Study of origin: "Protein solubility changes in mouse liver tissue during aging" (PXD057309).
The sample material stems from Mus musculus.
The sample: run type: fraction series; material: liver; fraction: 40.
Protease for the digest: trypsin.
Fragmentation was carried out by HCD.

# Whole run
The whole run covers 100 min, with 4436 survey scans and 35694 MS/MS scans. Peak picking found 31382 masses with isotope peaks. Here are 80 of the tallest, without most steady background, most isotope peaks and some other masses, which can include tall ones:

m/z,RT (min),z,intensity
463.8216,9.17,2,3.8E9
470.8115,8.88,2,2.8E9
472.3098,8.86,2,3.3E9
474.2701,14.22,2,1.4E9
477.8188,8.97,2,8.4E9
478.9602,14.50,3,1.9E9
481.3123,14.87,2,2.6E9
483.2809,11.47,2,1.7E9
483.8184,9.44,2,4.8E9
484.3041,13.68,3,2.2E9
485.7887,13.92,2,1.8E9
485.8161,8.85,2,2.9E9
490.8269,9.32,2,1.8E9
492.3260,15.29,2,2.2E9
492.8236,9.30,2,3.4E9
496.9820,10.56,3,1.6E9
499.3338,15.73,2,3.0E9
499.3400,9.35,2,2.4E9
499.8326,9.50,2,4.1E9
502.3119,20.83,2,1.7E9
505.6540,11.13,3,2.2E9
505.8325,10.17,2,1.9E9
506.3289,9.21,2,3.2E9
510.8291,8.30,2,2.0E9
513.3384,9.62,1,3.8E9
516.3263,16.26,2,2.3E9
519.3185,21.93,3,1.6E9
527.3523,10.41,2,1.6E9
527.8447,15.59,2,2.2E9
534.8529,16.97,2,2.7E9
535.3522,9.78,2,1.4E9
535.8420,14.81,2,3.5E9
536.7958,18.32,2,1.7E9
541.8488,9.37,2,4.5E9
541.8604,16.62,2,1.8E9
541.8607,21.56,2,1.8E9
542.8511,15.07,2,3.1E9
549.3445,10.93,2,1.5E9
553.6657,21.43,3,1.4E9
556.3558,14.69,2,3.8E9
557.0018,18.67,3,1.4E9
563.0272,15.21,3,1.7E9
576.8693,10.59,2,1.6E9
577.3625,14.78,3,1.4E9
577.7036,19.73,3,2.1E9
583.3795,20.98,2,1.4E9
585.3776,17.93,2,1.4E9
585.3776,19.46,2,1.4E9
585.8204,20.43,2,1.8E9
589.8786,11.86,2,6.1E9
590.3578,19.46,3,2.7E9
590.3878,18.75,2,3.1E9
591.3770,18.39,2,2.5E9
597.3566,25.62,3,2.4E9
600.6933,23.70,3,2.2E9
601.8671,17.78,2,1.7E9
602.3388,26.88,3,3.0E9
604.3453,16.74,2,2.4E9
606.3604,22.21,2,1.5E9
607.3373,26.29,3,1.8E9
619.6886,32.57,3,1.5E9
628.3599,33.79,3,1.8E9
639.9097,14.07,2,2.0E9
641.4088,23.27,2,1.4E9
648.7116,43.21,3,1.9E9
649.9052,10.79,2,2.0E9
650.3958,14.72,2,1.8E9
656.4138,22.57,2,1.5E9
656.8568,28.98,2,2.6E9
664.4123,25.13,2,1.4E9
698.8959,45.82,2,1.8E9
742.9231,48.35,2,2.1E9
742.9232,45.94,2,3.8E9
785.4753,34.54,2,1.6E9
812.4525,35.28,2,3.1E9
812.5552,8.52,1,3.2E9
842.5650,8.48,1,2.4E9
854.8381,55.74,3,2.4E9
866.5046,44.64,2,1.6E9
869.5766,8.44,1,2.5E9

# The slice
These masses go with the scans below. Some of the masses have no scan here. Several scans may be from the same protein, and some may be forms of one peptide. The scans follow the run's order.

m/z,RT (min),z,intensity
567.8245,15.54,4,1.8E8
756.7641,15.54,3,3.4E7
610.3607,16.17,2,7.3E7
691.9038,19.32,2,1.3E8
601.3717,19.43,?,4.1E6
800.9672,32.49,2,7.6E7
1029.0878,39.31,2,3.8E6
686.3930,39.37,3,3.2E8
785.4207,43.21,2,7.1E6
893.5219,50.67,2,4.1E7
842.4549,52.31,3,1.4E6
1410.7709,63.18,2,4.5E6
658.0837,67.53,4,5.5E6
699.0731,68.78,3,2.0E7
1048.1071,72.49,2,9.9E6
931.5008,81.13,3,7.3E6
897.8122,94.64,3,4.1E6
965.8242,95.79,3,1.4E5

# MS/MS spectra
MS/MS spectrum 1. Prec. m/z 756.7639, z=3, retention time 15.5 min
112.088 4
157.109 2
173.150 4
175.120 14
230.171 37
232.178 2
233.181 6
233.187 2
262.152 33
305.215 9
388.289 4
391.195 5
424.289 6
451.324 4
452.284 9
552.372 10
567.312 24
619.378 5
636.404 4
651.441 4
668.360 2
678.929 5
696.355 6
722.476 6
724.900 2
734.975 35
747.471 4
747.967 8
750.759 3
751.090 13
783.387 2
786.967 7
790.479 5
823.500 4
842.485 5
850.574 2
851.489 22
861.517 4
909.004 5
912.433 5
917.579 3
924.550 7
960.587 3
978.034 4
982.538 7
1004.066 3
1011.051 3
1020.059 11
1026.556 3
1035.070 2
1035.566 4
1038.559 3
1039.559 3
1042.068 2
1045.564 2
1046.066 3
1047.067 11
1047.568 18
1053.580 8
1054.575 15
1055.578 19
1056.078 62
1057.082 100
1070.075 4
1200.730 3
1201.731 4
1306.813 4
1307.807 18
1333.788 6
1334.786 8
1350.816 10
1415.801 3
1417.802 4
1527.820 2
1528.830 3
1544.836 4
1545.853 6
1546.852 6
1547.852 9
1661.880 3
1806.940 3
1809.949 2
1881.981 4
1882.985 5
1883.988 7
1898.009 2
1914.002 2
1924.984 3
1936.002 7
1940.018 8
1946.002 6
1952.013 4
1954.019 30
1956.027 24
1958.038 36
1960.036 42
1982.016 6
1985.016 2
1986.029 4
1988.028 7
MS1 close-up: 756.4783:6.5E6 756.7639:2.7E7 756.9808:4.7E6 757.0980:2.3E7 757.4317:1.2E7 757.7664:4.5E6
Peak annotations:
  175.12 y1
  262.15 y2
  391.20 y3
  823.50 y4
  924.55 y5
  678.93 y6²⁺
  786.97 y8²⁺
  851.49 y9²⁺
  909.00 y10²⁺
  452.28 b1
  567.31 b2
  696.36 b3
  783.39 b4
  912.43 b5
  1004.07 b9²⁺
  157.11 y1-H2O
  842.49 y9-H2O²⁺
  424.29 a1
  668.36 a3
  750.76 p-H2O³⁺
  751.09 p-NH3³⁺
  112.09 Imm-R-NH3
  305.22 whole tag
Best match: [+304.2071]-FDESEK[+304.2071]TK[+304.2071]ESR
Estimated confidence: secure
Protein: Endoplasmin (Hsp90b1, P08113)

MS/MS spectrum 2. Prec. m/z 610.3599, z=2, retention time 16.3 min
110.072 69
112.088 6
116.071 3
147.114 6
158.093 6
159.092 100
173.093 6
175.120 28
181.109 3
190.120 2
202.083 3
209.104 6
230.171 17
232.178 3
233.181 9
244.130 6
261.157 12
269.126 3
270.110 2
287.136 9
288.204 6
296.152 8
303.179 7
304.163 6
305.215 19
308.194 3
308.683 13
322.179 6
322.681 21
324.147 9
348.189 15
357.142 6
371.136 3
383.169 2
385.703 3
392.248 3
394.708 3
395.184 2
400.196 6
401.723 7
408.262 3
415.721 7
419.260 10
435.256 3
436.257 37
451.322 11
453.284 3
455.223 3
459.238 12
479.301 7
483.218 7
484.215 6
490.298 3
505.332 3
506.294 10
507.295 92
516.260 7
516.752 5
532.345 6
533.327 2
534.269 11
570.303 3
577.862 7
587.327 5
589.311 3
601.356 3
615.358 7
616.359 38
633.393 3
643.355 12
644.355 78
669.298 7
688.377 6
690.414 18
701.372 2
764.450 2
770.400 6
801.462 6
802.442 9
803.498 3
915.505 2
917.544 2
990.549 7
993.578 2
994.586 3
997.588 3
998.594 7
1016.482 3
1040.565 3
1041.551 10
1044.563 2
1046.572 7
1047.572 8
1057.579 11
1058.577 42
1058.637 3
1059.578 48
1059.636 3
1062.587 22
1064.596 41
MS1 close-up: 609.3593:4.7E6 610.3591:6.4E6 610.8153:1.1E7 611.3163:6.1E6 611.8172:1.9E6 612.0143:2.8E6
Peak annotations:
  175.12 y1
  303.18 y2
  587.33 y5
  688.38 y6
  801.46 y7
  419.26 b1
  532.35 b2
  633.39 b3
  690.41 b4
  803.50 b5
  917.54 b6
  158.09 y1-NH3
  400.20 y3-NH3
  570.30 y5-NH3
  616.36 b3-NH3
  601.36 p-H2O²⁺
  112.09 Imm-R-NH3
  305.22 whole tag
Best match: [+304.2071]-NLTGLNQR
Estimated confidence: probable
Protein: Ubiquinone biosynthesis protein COQ9, mitochondrial (Coq9, Q8K1Z0)

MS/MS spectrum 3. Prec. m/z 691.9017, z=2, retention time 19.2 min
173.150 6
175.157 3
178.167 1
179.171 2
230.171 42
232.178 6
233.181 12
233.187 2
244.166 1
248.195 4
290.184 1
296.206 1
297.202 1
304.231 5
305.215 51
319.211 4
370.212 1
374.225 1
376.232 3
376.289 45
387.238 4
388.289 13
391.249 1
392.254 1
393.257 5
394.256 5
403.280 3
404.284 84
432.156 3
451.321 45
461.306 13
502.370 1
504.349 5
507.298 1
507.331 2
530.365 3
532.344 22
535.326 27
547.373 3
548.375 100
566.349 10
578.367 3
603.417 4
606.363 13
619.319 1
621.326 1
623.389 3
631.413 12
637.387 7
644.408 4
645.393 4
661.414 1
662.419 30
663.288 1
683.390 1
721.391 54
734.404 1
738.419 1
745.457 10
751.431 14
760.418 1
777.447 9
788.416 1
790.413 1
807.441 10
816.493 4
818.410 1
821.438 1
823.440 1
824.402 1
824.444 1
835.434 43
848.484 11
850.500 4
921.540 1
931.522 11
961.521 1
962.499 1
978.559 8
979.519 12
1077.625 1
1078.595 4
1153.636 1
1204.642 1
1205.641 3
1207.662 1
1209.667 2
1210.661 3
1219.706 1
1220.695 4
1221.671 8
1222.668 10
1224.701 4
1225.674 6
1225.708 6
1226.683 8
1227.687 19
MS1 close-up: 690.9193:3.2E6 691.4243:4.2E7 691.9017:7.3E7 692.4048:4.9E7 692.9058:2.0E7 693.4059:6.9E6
Peak annotations:
  451.32 y1
  548.38 y2
  662.42 y3
  777.45 y4
  848.48 y5
  979.52 y6
  404.28 b1
  535.33 b2
  606.36 b3
  721.39 b4
  835.43 b5
  530.37 y2-H2O
  644.41 y3-H2O
  645.39 y3-NH3
  760.42 y4-NH3
  961.52 y6-H2O
  962.50 y6-NH3
  818.41 b5-NH3
  376.29 a1
  507.33 a2
  578.37 a3
  807.44 a5
  683.39 p-NH3²⁺
  432.16 int. MADN
  305.22 whole tag
Best match: [+304.2071]-VMADNPK[+304.2071]
Estimated confidence: probable
Protein: Enoyl-CoA delta isomerase 1, mitochondrial (Eci1, P42125)
Looks chimeric with: [+304.2071]-VGAVNADK[+304.2071] (2+), giving b2 461.31, b3 532.34, y2 566.35, b4 631.41, y3 637.39, b5 745.46, y4 751.43, b6 816.49, y5 850.50, y6 921.54, b7 931.52, y7 978.56

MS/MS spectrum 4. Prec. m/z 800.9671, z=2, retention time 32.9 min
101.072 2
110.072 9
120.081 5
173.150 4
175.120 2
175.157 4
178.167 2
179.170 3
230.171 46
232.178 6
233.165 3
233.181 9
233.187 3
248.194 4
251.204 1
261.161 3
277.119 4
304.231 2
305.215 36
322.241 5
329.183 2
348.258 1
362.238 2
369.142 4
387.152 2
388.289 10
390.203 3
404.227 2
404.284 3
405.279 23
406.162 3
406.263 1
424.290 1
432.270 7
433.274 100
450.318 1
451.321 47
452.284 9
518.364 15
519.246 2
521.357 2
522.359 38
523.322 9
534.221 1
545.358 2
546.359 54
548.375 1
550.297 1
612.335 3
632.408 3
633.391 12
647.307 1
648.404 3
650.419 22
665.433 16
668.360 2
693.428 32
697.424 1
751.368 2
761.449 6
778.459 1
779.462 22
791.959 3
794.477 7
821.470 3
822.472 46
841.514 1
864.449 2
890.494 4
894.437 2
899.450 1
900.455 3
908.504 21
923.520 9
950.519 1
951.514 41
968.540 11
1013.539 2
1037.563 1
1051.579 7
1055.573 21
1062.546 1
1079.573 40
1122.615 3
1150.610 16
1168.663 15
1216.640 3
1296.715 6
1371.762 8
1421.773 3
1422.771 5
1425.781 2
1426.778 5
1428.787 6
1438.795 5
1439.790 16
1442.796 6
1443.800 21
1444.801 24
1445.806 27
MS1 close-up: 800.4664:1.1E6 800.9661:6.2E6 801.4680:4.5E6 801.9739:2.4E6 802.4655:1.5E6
Peak annotations:
  451.32 y1
  522.36 y2
  650.42 y3
  779.46 y4
  908.50 y5
  1055.57 y6
  1168.66 y7
  433.27 b1
  546.36 b2
  693.43 b3
  822.47 b4
  951.51 b5
  1079.57 b6
  1150.61 b7
  632.41 y3-H2O
  633.39 y3-NH3
  761.45 y4-H2O
  890.49 y5-H2O
  1037.56 y6-H2O
  1062.55 b6-NH3
  405.28 a1
  518.36 a2
  665.43 a3
  794.48 a4
  923.52 a5
  1051.58 a6
  1122.62 a7
  791.96 p-H2O²⁺
  233.17 int. LF-CO
  261.16 int. LF
  277.12 int. FE
  369.14 int. EEQ-H2O
  387.15 int. EEQ
  390.20 int. LFE
  406.16 int. FEE
  519.25 int. LFEE
  534.22 int. FEEQ
  101.07 Imm-Q
  120.08 Imm-F
  305.22 whole tag
Best match: [+304.2071]-QLFEEQAK[+304.2071]
Estimated confidence: secure
Protein: Lysine--tRNA ligase (Kars1, Q99MN1)

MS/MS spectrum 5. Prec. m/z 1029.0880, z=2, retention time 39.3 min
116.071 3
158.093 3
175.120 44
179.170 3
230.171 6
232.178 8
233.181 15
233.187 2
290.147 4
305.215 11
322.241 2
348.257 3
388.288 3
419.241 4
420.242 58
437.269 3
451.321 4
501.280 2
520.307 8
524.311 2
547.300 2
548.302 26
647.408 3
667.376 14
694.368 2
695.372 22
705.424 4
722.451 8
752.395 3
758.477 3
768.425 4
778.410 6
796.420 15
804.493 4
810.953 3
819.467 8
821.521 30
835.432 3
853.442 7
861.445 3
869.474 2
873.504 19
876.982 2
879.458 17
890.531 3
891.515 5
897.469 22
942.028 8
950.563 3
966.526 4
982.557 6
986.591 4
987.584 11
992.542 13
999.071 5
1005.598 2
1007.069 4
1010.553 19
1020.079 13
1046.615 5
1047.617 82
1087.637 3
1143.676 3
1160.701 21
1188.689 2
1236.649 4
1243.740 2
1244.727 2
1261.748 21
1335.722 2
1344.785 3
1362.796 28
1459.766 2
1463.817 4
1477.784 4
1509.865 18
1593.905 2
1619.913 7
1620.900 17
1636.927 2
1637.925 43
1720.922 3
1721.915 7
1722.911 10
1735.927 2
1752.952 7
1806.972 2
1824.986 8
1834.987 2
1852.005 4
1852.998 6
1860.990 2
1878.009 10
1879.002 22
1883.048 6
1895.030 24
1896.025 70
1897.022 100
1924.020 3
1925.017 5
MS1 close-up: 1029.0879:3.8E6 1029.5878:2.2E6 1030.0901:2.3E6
Peak annotations:
  175.12 y1
  290.15 y2
  722.45 y3
  821.52 y4
  950.56 y5
  1047.62 y6
  524.31 y6²⁺
  1160.70 y7
  1261.75 y8
  1362.80 y9
  1509.87 y10
  1637.93 y11
  819.47 y11²⁺
  420.24 b1
  548.30 b2
  695.37 b3
  796.42 b4
  897.47 b5
  1010.55 b6
  1236.65 b8
  1335.72 b9
  1883.05 b11
  942.03 b11²⁺
  158.09 y1-NH3
  705.42 y3-NH3
  804.49 y4-NH3
  1143.68 y7-NH3
  1243.74 y8-H2O
  1244.73 y8-NH3
  1344.79 y9-H2O
  1619.91 y11-H2O
  1620.90 y11-NH3
  810.95 y11-NH3²⁺
  778.41 b4-H2O
  879.46 b5-H2O
  992.54 b6-H2O
  520.31 a2
  667.38 a3
  768.43 a4
  869.47 a5
  982.56 a6
  1020.08 p-H2O²⁺
  647.41 int. VK[+304.2071]D
  758.48 int. PEVK[+304.2071]
  873.50 int. PEVK[+304.2071]D
  305.22 whole tag
Best match: [+304.2071]-DQFTTLPEVK[+304.2071]DR
Estimated confidence: secure
Protein: Uricase (Uox, P25688)

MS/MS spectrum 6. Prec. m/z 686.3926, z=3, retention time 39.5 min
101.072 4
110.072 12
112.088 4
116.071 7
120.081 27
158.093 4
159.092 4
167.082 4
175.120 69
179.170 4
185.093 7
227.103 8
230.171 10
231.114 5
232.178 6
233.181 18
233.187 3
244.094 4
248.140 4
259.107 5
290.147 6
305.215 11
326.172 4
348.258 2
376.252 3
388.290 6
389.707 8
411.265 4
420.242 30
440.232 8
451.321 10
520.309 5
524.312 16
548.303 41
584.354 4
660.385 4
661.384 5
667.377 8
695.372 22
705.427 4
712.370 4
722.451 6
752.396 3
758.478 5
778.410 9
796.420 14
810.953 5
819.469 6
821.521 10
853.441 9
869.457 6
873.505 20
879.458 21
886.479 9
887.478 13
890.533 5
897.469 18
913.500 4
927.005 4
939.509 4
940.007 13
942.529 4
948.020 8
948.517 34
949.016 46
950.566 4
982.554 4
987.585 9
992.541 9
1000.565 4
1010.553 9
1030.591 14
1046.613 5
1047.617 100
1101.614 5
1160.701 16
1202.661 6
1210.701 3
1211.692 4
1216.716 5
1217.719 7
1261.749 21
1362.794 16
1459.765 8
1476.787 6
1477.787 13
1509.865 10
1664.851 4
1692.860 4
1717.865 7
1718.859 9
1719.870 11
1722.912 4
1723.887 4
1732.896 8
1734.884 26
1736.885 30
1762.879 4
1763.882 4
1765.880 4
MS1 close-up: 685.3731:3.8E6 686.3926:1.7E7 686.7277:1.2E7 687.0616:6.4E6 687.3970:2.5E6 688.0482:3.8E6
Same neutral mass as scan 5, in a different charge state and at about the same time. The peaks in common include that scan's y5, y6, y6²⁺, y7, y8, y9, y10 and y11²⁺.
Peak annotations:
  175.12 y1
  290.15 y2
  722.45 y3
  821.52 y4
  411.27 y4²⁺
  950.57 y5
  1047.62 y6
  524.31 y6²⁺
  1160.70 y7
  1261.75 y8
  1362.79 y9
  1509.87 y10
  819.47 y11²⁺
  420.24 b1
  548.30 b2
  695.37 b3
  796.42 b4
  897.47 b5
  1010.55 b6
  158.09 y1-NH3
  705.43 y3-NH3
  1030.59 y6-NH3
  810.95 y11-NH3²⁺
  778.41 b4-H2O
  879.46 b5-H2O
  992.54 b6-H2O
  520.31 a2
  667.38 a3
  982.55 a6
  227.10 int. PE
  326.17 int. PEV
  758.48 int. PEVK[+304.2071]
  873.51 int. PEVK[+304.2071]D
  101.07 Imm-Q
  112.09 Imm-R-NH3
  120.08 Imm-F
  305.22 whole tag
Best match: [+304.2071]-DQFTTLPEVK[+304.2071]DR
Estimated confidence: secure
Protein: Uricase (Uox, P25688)

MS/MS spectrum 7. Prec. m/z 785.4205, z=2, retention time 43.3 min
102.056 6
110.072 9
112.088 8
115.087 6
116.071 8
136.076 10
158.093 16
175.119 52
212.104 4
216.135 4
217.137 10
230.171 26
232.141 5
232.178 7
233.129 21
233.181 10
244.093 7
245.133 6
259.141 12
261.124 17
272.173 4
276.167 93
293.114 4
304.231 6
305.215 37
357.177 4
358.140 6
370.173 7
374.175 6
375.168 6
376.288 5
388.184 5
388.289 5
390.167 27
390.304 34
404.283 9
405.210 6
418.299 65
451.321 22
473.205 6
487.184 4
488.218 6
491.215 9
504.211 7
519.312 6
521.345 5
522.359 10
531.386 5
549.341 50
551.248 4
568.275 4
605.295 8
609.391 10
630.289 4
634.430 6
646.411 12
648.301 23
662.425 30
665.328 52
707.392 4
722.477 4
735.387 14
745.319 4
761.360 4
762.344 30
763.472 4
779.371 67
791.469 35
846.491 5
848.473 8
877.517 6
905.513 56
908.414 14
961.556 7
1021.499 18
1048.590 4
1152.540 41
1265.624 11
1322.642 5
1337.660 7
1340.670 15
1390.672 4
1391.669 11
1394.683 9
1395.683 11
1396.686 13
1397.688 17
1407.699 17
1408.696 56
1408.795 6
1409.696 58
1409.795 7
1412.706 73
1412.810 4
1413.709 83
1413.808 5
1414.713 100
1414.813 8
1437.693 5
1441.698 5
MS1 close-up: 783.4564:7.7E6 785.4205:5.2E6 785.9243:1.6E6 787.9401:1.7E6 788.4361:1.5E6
Peak annotations:
  175.12 y1
  276.17 y2
  405.21 y3
  568.28 y4
  665.33 y5
  779.37 y6
  908.41 y7
  1021.50 y8
  1152.54 y9
  418.30 b1
  549.34 b2
  662.43 b3
  791.47 b4
  905.51 b5
  158.09 y1-NH3
  259.14 y2-NH3
  388.18 y3-NH3
  551.25 y4-NH3
  648.30 y5-NH3
  761.36 y6-H2O
  762.34 y6-NH3
  390.30 a1
  521.35 a2
  634.43 a3
  763.47 a4
  877.52 a5
  212.10 int. NP
  217.14 int. MI-CO
  233.13 int. PY-CO
  244.09 int. EN
  245.13 int. MI
  261.12 int. PY
  293.11 int. YE
  357.18 int. IEN
  374.18 int. MIE
  375.17 int. NPY
  390.17 int. PYE
  488.22 int. MIEN
  491.22 int. PYET
  504.21 int. ENPY
  102.06 Imm-E
  112.09 Imm-R-NH3
  136.08 Imm-Y
  305.22 whole tag
Best match: [+304.2071]-LMIENPYETR
Estimated confidence: secure
Protein: Protein unc-119 homolog B (Unc119b, Q8C4B4)

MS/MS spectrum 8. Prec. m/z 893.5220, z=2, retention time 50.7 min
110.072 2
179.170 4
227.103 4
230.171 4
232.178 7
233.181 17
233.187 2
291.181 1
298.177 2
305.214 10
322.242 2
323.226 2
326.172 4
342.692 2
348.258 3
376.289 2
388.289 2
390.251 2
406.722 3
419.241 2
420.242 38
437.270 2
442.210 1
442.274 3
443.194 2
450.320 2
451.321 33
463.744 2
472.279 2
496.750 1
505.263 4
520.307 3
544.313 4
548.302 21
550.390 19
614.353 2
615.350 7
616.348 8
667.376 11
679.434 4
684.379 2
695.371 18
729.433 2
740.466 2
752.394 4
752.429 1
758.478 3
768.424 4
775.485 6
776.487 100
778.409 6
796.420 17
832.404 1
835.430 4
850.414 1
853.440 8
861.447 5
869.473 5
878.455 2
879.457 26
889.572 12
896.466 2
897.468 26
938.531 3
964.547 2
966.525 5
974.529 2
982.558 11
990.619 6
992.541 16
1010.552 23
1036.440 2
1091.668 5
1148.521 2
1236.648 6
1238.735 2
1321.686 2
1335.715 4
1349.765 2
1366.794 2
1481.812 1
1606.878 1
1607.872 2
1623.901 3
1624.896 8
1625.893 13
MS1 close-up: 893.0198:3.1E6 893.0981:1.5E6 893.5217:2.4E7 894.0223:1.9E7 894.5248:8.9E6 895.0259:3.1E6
Compared with scan 6, this peptide measures about 271.13 Da lighter. Shared peaks include that scan's b1, b2, b3, b4, b5 and b6. Moved by the same mass: that scan's y3 to 451.32 (y1 here), y4 to 550.39 (y2 here), y5 to 679.43 (y3 here), y6 to 776.49 (y4 here), y7 to 889.57 (y5 here).
Peak annotations:
  451.32 y1
  550.39 y2
  679.43 y3
  776.49 y4
  889.57 y5
  990.62 y6
  1091.67 y7
  1238.74 y8
  1366.79 y9
  420.24 b1
  548.30 b2
  695.37 b3
  796.42 b4
  897.47 b5
  1010.55 b6
  1236.65 b8
  1335.72 b9
  758.48 y4-H2O
  1349.77 y9-NH3
  778.41 b4-H2O
  879.46 b5-H2O
  992.54 b6-H2O
  520.31 a2
  667.38 a3
  768.42 a4
  869.47 a5
  982.56 a6
  227.10 int. PE
  326.17 int. PEV
  305.21 whole tag
Best match: [+304.2071]-DQFTTLPEVK[+304.2071]
Estimated confidence: secure
Protein: Uricase (Uox, P25688)

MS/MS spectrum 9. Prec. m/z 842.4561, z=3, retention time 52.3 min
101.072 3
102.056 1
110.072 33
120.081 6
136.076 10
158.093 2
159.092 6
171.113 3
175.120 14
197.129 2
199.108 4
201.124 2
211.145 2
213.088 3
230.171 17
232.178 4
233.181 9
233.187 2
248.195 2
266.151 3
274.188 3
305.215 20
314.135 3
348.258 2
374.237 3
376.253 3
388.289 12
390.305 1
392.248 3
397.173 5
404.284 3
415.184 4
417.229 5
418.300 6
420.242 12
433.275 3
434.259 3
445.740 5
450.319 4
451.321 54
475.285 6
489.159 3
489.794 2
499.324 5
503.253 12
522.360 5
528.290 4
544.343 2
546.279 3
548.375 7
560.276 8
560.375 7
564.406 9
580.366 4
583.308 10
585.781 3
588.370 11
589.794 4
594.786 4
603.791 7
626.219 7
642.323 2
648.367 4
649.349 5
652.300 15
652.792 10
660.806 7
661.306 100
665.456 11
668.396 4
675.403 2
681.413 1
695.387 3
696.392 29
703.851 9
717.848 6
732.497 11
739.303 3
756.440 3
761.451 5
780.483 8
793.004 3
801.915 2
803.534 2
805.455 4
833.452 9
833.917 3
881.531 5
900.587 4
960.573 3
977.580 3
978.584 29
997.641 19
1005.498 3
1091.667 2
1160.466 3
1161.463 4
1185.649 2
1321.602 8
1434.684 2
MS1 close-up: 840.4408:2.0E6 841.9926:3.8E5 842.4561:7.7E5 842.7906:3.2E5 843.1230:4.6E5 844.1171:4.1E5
Peak annotations:
  451.32 y1
  564.41 y2
  665.46 y3
  780.48 y4
  881.53 y5
  978.58 y6
  489.79 y6²⁺
  1091.67 y7
  420.24 b1
  583.31 b2
  696.39 b3
  833.45 b4
  417.23 b4²⁺
  445.74 b5²⁺
  1005.50 b6
  503.25 b6²⁺
  560.28 b7²⁺
  603.79 b8²⁺
  1321.60 b9
  661.31 b9²⁺
  1434.68 b10
  717.85 b10²⁺
  960.57 y6-H2O
  594.79 b8-H2O²⁺
  652.30 b9-H2O²⁺
  652.79 b9-NH3²⁺
  392.25 a1
  668.40 a3
  805.46 a4
  171.11 int. PT-CO
  199.11 int. PT
  211.15 int. IP
  314.14 int. PTD
  415.18 int. PTDT
  110.07 Imm-H
  136.08 Imm-Y
  305.22 whole tag
Best match: [+304.2071]-DYLHGDNSDIIPTDTIK[+304.2071]
Estimated confidence: secure
Protein: Uricase (Uox, P25688)

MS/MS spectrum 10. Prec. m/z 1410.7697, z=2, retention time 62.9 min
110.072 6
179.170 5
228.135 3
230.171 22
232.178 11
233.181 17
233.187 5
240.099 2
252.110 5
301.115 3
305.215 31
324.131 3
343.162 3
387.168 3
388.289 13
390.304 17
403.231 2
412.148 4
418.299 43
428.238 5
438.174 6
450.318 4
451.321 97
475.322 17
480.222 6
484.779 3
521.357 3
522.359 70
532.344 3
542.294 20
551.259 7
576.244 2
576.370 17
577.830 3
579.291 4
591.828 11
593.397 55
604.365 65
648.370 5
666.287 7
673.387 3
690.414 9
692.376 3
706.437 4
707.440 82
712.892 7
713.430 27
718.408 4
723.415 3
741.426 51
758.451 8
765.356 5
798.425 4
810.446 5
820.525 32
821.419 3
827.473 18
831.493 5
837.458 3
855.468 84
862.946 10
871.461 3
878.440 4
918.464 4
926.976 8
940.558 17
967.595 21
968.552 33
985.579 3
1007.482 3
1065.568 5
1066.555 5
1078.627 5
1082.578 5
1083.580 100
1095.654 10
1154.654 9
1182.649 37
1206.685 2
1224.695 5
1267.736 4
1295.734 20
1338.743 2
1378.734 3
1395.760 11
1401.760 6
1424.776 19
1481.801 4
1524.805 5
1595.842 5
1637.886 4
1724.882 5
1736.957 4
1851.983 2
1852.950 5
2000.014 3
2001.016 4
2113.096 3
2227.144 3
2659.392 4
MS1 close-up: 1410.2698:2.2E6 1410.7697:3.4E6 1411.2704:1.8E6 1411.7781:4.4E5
Peak annotations:
  451.32 y1
  522.36 y2
  593.40 y3
  707.44 y4
  820.53 y5
  967.60 y6
  1095.65 y7
  1224.70 y8
  1338.74 y9
  1395.76 y10
  1524.81 y11
  1637.89 y12
  1736.96 y13
  1851.98 y14
  418.30 b1
  475.32 b2
  604.37 b3
  741.43 b4
  855.47 b5
  968.55 b6
  1083.58 b7
  1182.65 b8
  1295.73 b9
  1424.78 b10
  712.89 b10²⁺
  1481.80 b11
  1595.84 b12
  798.43 b12²⁺
  1724.88 b13
  862.95 b13²⁺
  1852.95 b14
  926.98 b14²⁺
  2000.01 b15
  2113.10 b16
  2227.14 b17
  690.41 y4-NH3
  1078.63 y7-NH3
  1206.69 y8-H2O
  1378.73 y10-NH3
  810.45 y12-H2O²⁺
  723.42 b4-H2O
  837.46 b5-H2O
  1065.57 b7-H2O
  1066.56 b7-NH3
  918.46 b14-NH3²⁺
  390.30 a1
  576.37 a3
  713.43 a4
  827.47 a5
  940.56 a6
  1154.65 a8
  1267.74 a9
  1401.76 p-NH3²⁺
  228.14 int. NI
  252.11 int. HN
  301.12 int. EGN
  324.13 int. GEH
  343.16 int. NID
  438.17 int. GEHN
  480.22 int. HNID
  110.07 Imm-H
  305.22 whole tag
  2001.02 b15 M+1
Best match: [+304.2071]-LGEHNIDVLEGNEQFINAAK[+304.2071] selected as M+1
Estimated confidence: probable
Protein: Trypsin (P00761, Sus scrofa), a common contaminant

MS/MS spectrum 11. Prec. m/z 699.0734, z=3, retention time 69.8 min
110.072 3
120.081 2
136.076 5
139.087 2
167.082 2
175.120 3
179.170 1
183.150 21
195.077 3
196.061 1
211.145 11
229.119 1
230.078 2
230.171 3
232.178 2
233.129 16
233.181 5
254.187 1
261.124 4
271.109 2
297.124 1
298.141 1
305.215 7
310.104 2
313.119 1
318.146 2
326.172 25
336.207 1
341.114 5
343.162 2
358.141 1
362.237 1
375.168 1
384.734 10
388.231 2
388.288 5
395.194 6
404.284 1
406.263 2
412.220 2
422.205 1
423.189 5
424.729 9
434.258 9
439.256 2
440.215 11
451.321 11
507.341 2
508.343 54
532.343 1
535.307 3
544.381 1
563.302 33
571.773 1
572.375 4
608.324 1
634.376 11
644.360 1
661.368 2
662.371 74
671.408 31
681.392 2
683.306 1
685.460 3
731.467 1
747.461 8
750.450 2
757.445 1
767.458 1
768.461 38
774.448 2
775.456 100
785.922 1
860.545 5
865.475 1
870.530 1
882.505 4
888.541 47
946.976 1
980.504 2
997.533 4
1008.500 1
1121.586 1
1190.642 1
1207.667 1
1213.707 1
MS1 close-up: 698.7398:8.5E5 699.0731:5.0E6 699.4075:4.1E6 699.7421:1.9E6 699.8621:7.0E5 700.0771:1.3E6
Peak annotations:
  451.32 y1
  508.34 y2
  671.41 y3
  336.21 y3²⁺
  768.46 y4
  384.73 y4²⁺
  882.51 y5
  997.53 y6
  1207.67 y8
  434.26 b1
  563.30 b2
  662.37 b3
  775.46 b4
  888.54 b5
  1213.71 b8
  750.45 y4-H2O
  865.48 y5-NH3
  980.50 y6-NH3
  1190.64 y8-NH3
  644.36 b3-H2O
  757.45 b4-H2O
  870.53 b5-H2O
  406.26 a1
  535.31 a2
  634.38 a3
  747.46 a4
  860.55 a5
  183.15 int. LP-CO
  211.15 int. LP
  229.12 int. EV
  230.08 int. DN
  233.13 int. PY-CO
  261.12 int. PY
  318.15 int. PYG
  326.17 int. PLD
  343.16 int. LDN
  375.17 int. NPY
  439.26 int. LPLD
  440.22 int. PLDN
  136.08 Imm-Y
  305.22 whole tag
Best match: [+304.2071]-EEVLLPLDNPYGK[+304.2071]
Estimated confidence: secure
Protein: Uricase (Uox, P25688)

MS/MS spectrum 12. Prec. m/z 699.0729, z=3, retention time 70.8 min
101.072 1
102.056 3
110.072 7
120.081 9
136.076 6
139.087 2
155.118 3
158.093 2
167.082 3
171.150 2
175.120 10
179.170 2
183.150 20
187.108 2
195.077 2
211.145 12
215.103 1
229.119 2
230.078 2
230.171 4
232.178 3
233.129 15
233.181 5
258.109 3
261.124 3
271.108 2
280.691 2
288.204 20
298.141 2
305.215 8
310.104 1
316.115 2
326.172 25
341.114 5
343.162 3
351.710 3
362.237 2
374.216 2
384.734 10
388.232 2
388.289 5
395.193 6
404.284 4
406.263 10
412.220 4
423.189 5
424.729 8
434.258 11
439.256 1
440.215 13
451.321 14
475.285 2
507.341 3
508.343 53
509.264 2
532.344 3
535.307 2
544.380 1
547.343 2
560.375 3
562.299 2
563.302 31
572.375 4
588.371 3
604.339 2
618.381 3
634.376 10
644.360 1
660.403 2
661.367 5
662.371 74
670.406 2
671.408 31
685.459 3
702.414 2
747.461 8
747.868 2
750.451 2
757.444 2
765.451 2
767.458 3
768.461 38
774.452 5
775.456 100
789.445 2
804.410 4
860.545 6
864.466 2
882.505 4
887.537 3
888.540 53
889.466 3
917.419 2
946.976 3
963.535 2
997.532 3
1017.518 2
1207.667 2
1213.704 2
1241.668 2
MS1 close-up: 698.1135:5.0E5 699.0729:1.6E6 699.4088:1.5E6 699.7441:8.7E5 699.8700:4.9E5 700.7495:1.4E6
The same precursor as scan 11. Recurring here: that scan's y1, y2, y3, y4, y4²⁺, y5, y6 and y8.
Peak annotations:
  451.32 y1
  508.34 y2
  671.41 y3
  768.46 y4
  384.73 y4²⁺
  882.51 y5
  997.53 y6
  1207.67 y8
  604.34 y8²⁺
  434.26 b1
  563.30 b2
  662.37 b3
  775.46 b4
  888.54 b5
  1213.70 b8
  750.45 y4-H2O
  644.36 b3-H2O
  757.44 b4-H2O
  406.26 a1
  535.31 a2
  634.38 a3
  747.46 a4
  860.55 a5
  183.15 int. LP-CO
  211.15 int. LP
  229.12 int. EV
  230.08 int. DN
  233.13 int. PY-CO
  261.12 int. PY
  326.17 int. PLD
  343.16 int. LDN
  439.26 int. LPLD
  440.22 int. PLDN
  102.06 Imm-E
  136.08 Imm-Y
  305.22 whole tag
Best match: [+304.2071]-EEVLLPLDNPYGK[+304.2071]
Estimated confidence: secure
Protein: Uricase (Uox, P25688)

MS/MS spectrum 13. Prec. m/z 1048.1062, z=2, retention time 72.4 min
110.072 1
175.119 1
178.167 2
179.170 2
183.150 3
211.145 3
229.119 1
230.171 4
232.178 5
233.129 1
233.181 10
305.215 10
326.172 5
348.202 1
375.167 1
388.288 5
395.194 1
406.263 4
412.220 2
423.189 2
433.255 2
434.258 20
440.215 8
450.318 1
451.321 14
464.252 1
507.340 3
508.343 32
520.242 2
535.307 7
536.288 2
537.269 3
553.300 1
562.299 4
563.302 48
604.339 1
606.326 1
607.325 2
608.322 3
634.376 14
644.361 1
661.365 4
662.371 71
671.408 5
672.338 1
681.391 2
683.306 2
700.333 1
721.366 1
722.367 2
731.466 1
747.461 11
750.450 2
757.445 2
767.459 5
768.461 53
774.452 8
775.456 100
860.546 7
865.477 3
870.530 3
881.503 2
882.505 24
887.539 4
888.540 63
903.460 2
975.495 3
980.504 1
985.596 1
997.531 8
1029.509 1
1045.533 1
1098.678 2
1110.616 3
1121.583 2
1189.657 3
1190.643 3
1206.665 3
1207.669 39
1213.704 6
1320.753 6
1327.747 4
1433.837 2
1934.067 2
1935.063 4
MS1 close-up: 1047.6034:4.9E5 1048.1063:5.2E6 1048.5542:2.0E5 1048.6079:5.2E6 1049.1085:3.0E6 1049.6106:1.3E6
Same neutral mass as scan 11, in a different charge state, but 3 min later. Shared peaks include scan 11's b8, y1, y2, y3, y4, y5, y6 and y8.
Peak annotations:
  451.32 y1
  508.34 y2
  671.41 y3
  768.46 y4
  882.51 y5
  997.53 y6
  1110.62 y7
  1207.67 y8
  604.34 y8²⁺
  1320.75 y9
  1433.84 y10
  434.26 b1
  563.30 b2
  662.37 b3
  775.46 b4
  888.54 b5
  985.60 b6
  1098.68 b7
  1213.70 b8
  1327.75 b9
  750.45 y4-H2O
  865.48 y5-NH3
  980.50 y6-NH3
  1189.66 y8-H2O
  1190.64 y8-NH3
  644.36 b3-H2O
  757.45 b4-H2O
  870.53 b5-H2O
  406.26 a1
  535.31 a2
  634.38 a3
  747.46 a4
  860.55 a5
  183.15 int. LP-CO
  211.15 int. LP
  229.12 int. EV
  326.17 int. PLD
  375.17 int. NPY
  440.22 int. PLDN
  537.27 int. PLDNP
  700.33 int. PLDNPY
  305.22 whole tag
Best match: [+304.2071]-EEVLLPLDNPYGK[+304.2071]
Estimated confidence: secure
Protein: Uricase (Uox, P25688)

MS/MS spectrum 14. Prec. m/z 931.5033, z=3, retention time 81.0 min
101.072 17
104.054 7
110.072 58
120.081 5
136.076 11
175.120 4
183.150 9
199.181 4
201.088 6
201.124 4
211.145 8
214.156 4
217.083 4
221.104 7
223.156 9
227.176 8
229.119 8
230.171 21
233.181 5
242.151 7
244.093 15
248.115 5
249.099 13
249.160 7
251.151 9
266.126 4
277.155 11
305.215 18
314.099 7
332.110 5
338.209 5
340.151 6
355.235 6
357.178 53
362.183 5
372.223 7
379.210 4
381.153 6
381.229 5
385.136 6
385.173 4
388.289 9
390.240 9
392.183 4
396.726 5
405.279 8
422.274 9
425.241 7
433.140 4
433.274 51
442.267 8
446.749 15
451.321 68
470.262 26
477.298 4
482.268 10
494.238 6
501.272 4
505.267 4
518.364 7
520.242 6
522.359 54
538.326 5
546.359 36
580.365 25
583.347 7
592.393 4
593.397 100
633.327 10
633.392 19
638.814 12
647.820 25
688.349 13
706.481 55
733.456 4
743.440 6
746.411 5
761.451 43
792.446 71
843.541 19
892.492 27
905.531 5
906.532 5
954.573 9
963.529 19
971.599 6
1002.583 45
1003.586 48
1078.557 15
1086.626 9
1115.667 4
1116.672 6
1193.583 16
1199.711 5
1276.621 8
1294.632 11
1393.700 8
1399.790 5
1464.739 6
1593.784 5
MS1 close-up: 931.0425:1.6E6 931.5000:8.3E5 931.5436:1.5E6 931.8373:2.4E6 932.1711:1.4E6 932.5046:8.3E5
Peak annotations:
  451.32 y1
  522.36 y2
  593.40 y3
  706.48 y4
  843.54 y5
  422.27 y5²⁺
  971.60 y6
  1086.63 y7
  1199.71 y8
  1399.79 y10
  433.27 b1
  546.36 b2
  633.39 b3
  761.45 b4
  892.49 b5
  963.53 b6
  1078.56 b7
  1193.58 b8
  1294.63 b9
  1393.70 b10
  1464.74 b11
  1593.78 b12
  954.57 y6-NH3
  743.44 b4-H2O
  1276.62 b9-H2O
  405.28 a1
  518.36 a2
  733.46 a4
  201.09 int. AE
  201.12 int. IS
  217.08 int. DT
  223.16 int. HL-CO
  229.12 int. LD
  244.09 int. DQ
  251.15 int. HL
  266.13 int. QH
  314.10 int. DDT-H2O
  332.11 int. DDT
  357.18 int. LDQ
  379.21 int. QHL
  381.15 int. DQH
  433.14 int. MADD
  494.24 int. LDQH
  101.07 Imm-Q
  104.05 Imm-M
  110.07 Imm-H
  305.22 whole tag
Best match: [+304.2071]-QISQMADDTVAELDQHLAAK[+304.2071]
Estimated confidence: secure
Protein: Ribosome-recycling factor, mitochondrial (Mrrf, Q9D6S7)

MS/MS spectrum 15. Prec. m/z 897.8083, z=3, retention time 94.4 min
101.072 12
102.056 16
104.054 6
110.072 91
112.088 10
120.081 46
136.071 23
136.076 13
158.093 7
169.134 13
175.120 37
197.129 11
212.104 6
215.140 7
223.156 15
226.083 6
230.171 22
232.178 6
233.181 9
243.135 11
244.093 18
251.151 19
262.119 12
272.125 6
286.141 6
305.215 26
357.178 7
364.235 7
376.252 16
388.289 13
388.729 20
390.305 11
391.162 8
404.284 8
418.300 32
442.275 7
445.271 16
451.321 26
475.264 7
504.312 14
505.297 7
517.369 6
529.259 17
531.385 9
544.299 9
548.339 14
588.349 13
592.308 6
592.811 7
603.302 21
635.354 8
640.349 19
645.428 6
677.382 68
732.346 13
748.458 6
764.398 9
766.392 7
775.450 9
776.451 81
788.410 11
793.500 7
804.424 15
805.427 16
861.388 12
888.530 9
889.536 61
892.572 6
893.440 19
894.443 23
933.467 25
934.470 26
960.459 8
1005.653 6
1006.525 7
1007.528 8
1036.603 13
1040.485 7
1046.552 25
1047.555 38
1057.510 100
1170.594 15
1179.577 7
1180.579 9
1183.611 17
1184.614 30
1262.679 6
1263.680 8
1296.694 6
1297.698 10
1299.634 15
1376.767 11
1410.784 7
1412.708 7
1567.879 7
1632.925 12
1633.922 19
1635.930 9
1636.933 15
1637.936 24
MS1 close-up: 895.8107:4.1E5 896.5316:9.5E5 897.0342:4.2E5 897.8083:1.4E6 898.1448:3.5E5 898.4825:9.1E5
Peak annotations:
  175.12 y1
  603.30 y5
  732.35 y6
  861.39 y7
  960.46 y8
  1057.51 y9
  529.26 y9²⁺
  1170.59 y10
  1299.63 y11
  548.34 b3
  677.38 b4
  776.45 b5
  889.54 b6
  1036.60 b7
  158.09 y1-NH3
  1040.49 y9-NH3
  748.46 a5
  286.14 int. GVE
  357.18 int. NEL
  391.16 int. FNE
  102.06 Imm-E
  110.07 Imm-H
  112.09 Imm-R-NH3
  120.08 Imm-F
  305.22 whole tag
Best match: [+304.2071]-SGVEVLFNELEIPVEEHSFGR
Estimated confidence: secure
Protein: Unconventional myosin-Ib (Myo1b, P46735)

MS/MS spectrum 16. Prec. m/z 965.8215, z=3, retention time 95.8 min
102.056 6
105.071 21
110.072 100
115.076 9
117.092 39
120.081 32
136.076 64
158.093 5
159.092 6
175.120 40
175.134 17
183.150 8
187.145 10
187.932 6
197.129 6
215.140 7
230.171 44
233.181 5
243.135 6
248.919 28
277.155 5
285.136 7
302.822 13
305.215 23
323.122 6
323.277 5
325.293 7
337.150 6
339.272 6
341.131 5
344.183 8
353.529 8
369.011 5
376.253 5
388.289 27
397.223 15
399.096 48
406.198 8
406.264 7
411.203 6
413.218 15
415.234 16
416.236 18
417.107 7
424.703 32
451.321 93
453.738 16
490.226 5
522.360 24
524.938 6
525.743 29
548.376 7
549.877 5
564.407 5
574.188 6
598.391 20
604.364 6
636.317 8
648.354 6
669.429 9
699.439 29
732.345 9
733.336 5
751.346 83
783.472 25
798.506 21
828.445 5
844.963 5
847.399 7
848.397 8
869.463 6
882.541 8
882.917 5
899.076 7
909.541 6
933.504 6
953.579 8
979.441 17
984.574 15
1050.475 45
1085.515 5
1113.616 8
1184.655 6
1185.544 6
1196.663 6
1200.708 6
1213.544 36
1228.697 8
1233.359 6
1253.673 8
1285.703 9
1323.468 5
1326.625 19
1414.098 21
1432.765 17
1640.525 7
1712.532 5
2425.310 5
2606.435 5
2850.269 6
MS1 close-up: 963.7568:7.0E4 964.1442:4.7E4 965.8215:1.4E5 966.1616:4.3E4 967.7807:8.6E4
Peak annotations:
  451.32 y1
  598.39 y2
  699.44 y3
  798.51 y4
  984.57 y6
  1113.62 y7
  1184.66 y8
  1285.70 y9
  1432.77 y10
  636.32 b3
  751.35 b4
  848.40 b5
  979.44 b6
  1050.48 b7
  1213.54 b8
  1326.63 b9
  732.35 b10²⁺
  909.54 y5-H2O
  733.34 b4-H2O
  847.40 b12-H2O²⁺
  882.92 b13-H2O²⁺
  406.26 a1
  1185.54 a8
  277.16 int. YI
  285.14 int. HF
  102.06 Imm-E
  110.07 Imm-H
  120.08 Imm-F
  136.08 Imm-Y
  305.22 whole tag
Best match: [+304.2071]-ESDDPMAYIHFTAEGEVTFK[+304.2071]
Estimated confidence: secure
Protein: Endoplasmin (Hsp90b1, P08113)

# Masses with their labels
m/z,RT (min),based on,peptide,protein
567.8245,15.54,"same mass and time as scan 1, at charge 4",[+304.2071]-FDESEK[+304.2071]TK[+304.2071]ESR,Hsp90b1
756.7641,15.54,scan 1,[+304.2071]-FDESEK[+304.2071]TK[+304.2071]ESR,Hsp90b1
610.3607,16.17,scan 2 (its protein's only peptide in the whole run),[+304.2071]-NLTGLNQR,Coq9 (rests on one peptide)
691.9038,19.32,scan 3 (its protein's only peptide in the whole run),[+304.2071]-VMADNPK[+304.2071],Eci1 (rests on one peptide)
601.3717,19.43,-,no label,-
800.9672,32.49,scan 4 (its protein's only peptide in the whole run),[+304.2071]-QLFEEQAK[+304.2071],Kars1 (rests on one peptide)
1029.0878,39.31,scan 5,[+304.2071]-DQFTTLPEVK[+304.2071]DR,Uox
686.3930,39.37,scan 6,[+304.2071]-DQFTTLPEVK[+304.2071]DR,Uox
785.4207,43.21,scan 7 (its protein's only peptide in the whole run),[+304.2071]-LMIENPYETR,Unc119b (rests on one peptide)
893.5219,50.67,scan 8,[+304.2071]-DQFTTLPEVK[+304.2071],Uox
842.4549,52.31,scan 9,[+304.2071]-DYLHGDNSDIIPTDTIK[+304.2071],Uox
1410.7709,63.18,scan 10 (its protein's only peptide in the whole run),[+304.2071]-LGEHNIDVLEGNEQFINAAK[+304.2071] selected as M+1,"Trypsin (P00761) of Sus scrofa, a contaminant (rests on one peptide)"
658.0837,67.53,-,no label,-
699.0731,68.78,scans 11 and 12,[+304.2071]-EEVLLPLDNPYGK[+304.2071],Uox
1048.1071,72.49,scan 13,[+304.2071]-EEVLLPLDNPYGK[+304.2071],Uox
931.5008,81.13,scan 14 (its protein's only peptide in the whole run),[+304.2071]-QISQMADDTVAELDQHLAAK[+304.2071],Mrrf (rests on one peptide)
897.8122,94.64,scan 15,[+304.2071]-SGVEVLFNELEIPVEEHSFGR,Myo1b
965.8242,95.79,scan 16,[+304.2071]-ESDDPMAYIHFTAEGEVTFK[+304.2071],Hsp90b1

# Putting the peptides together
- Scans 1 and 16: 2 peptides of Endoplasmin (Hsp90b1, P08113). These scans cover residues 365-384 and 598-608 of its 802 residues.
- Scans 5, 6, 8, 9, 11, 12 and 13: 4 peptides of Uricase (Uox, P25688). These scans cover residues 56-72, 176-187 and 278-290 of its 303 residues.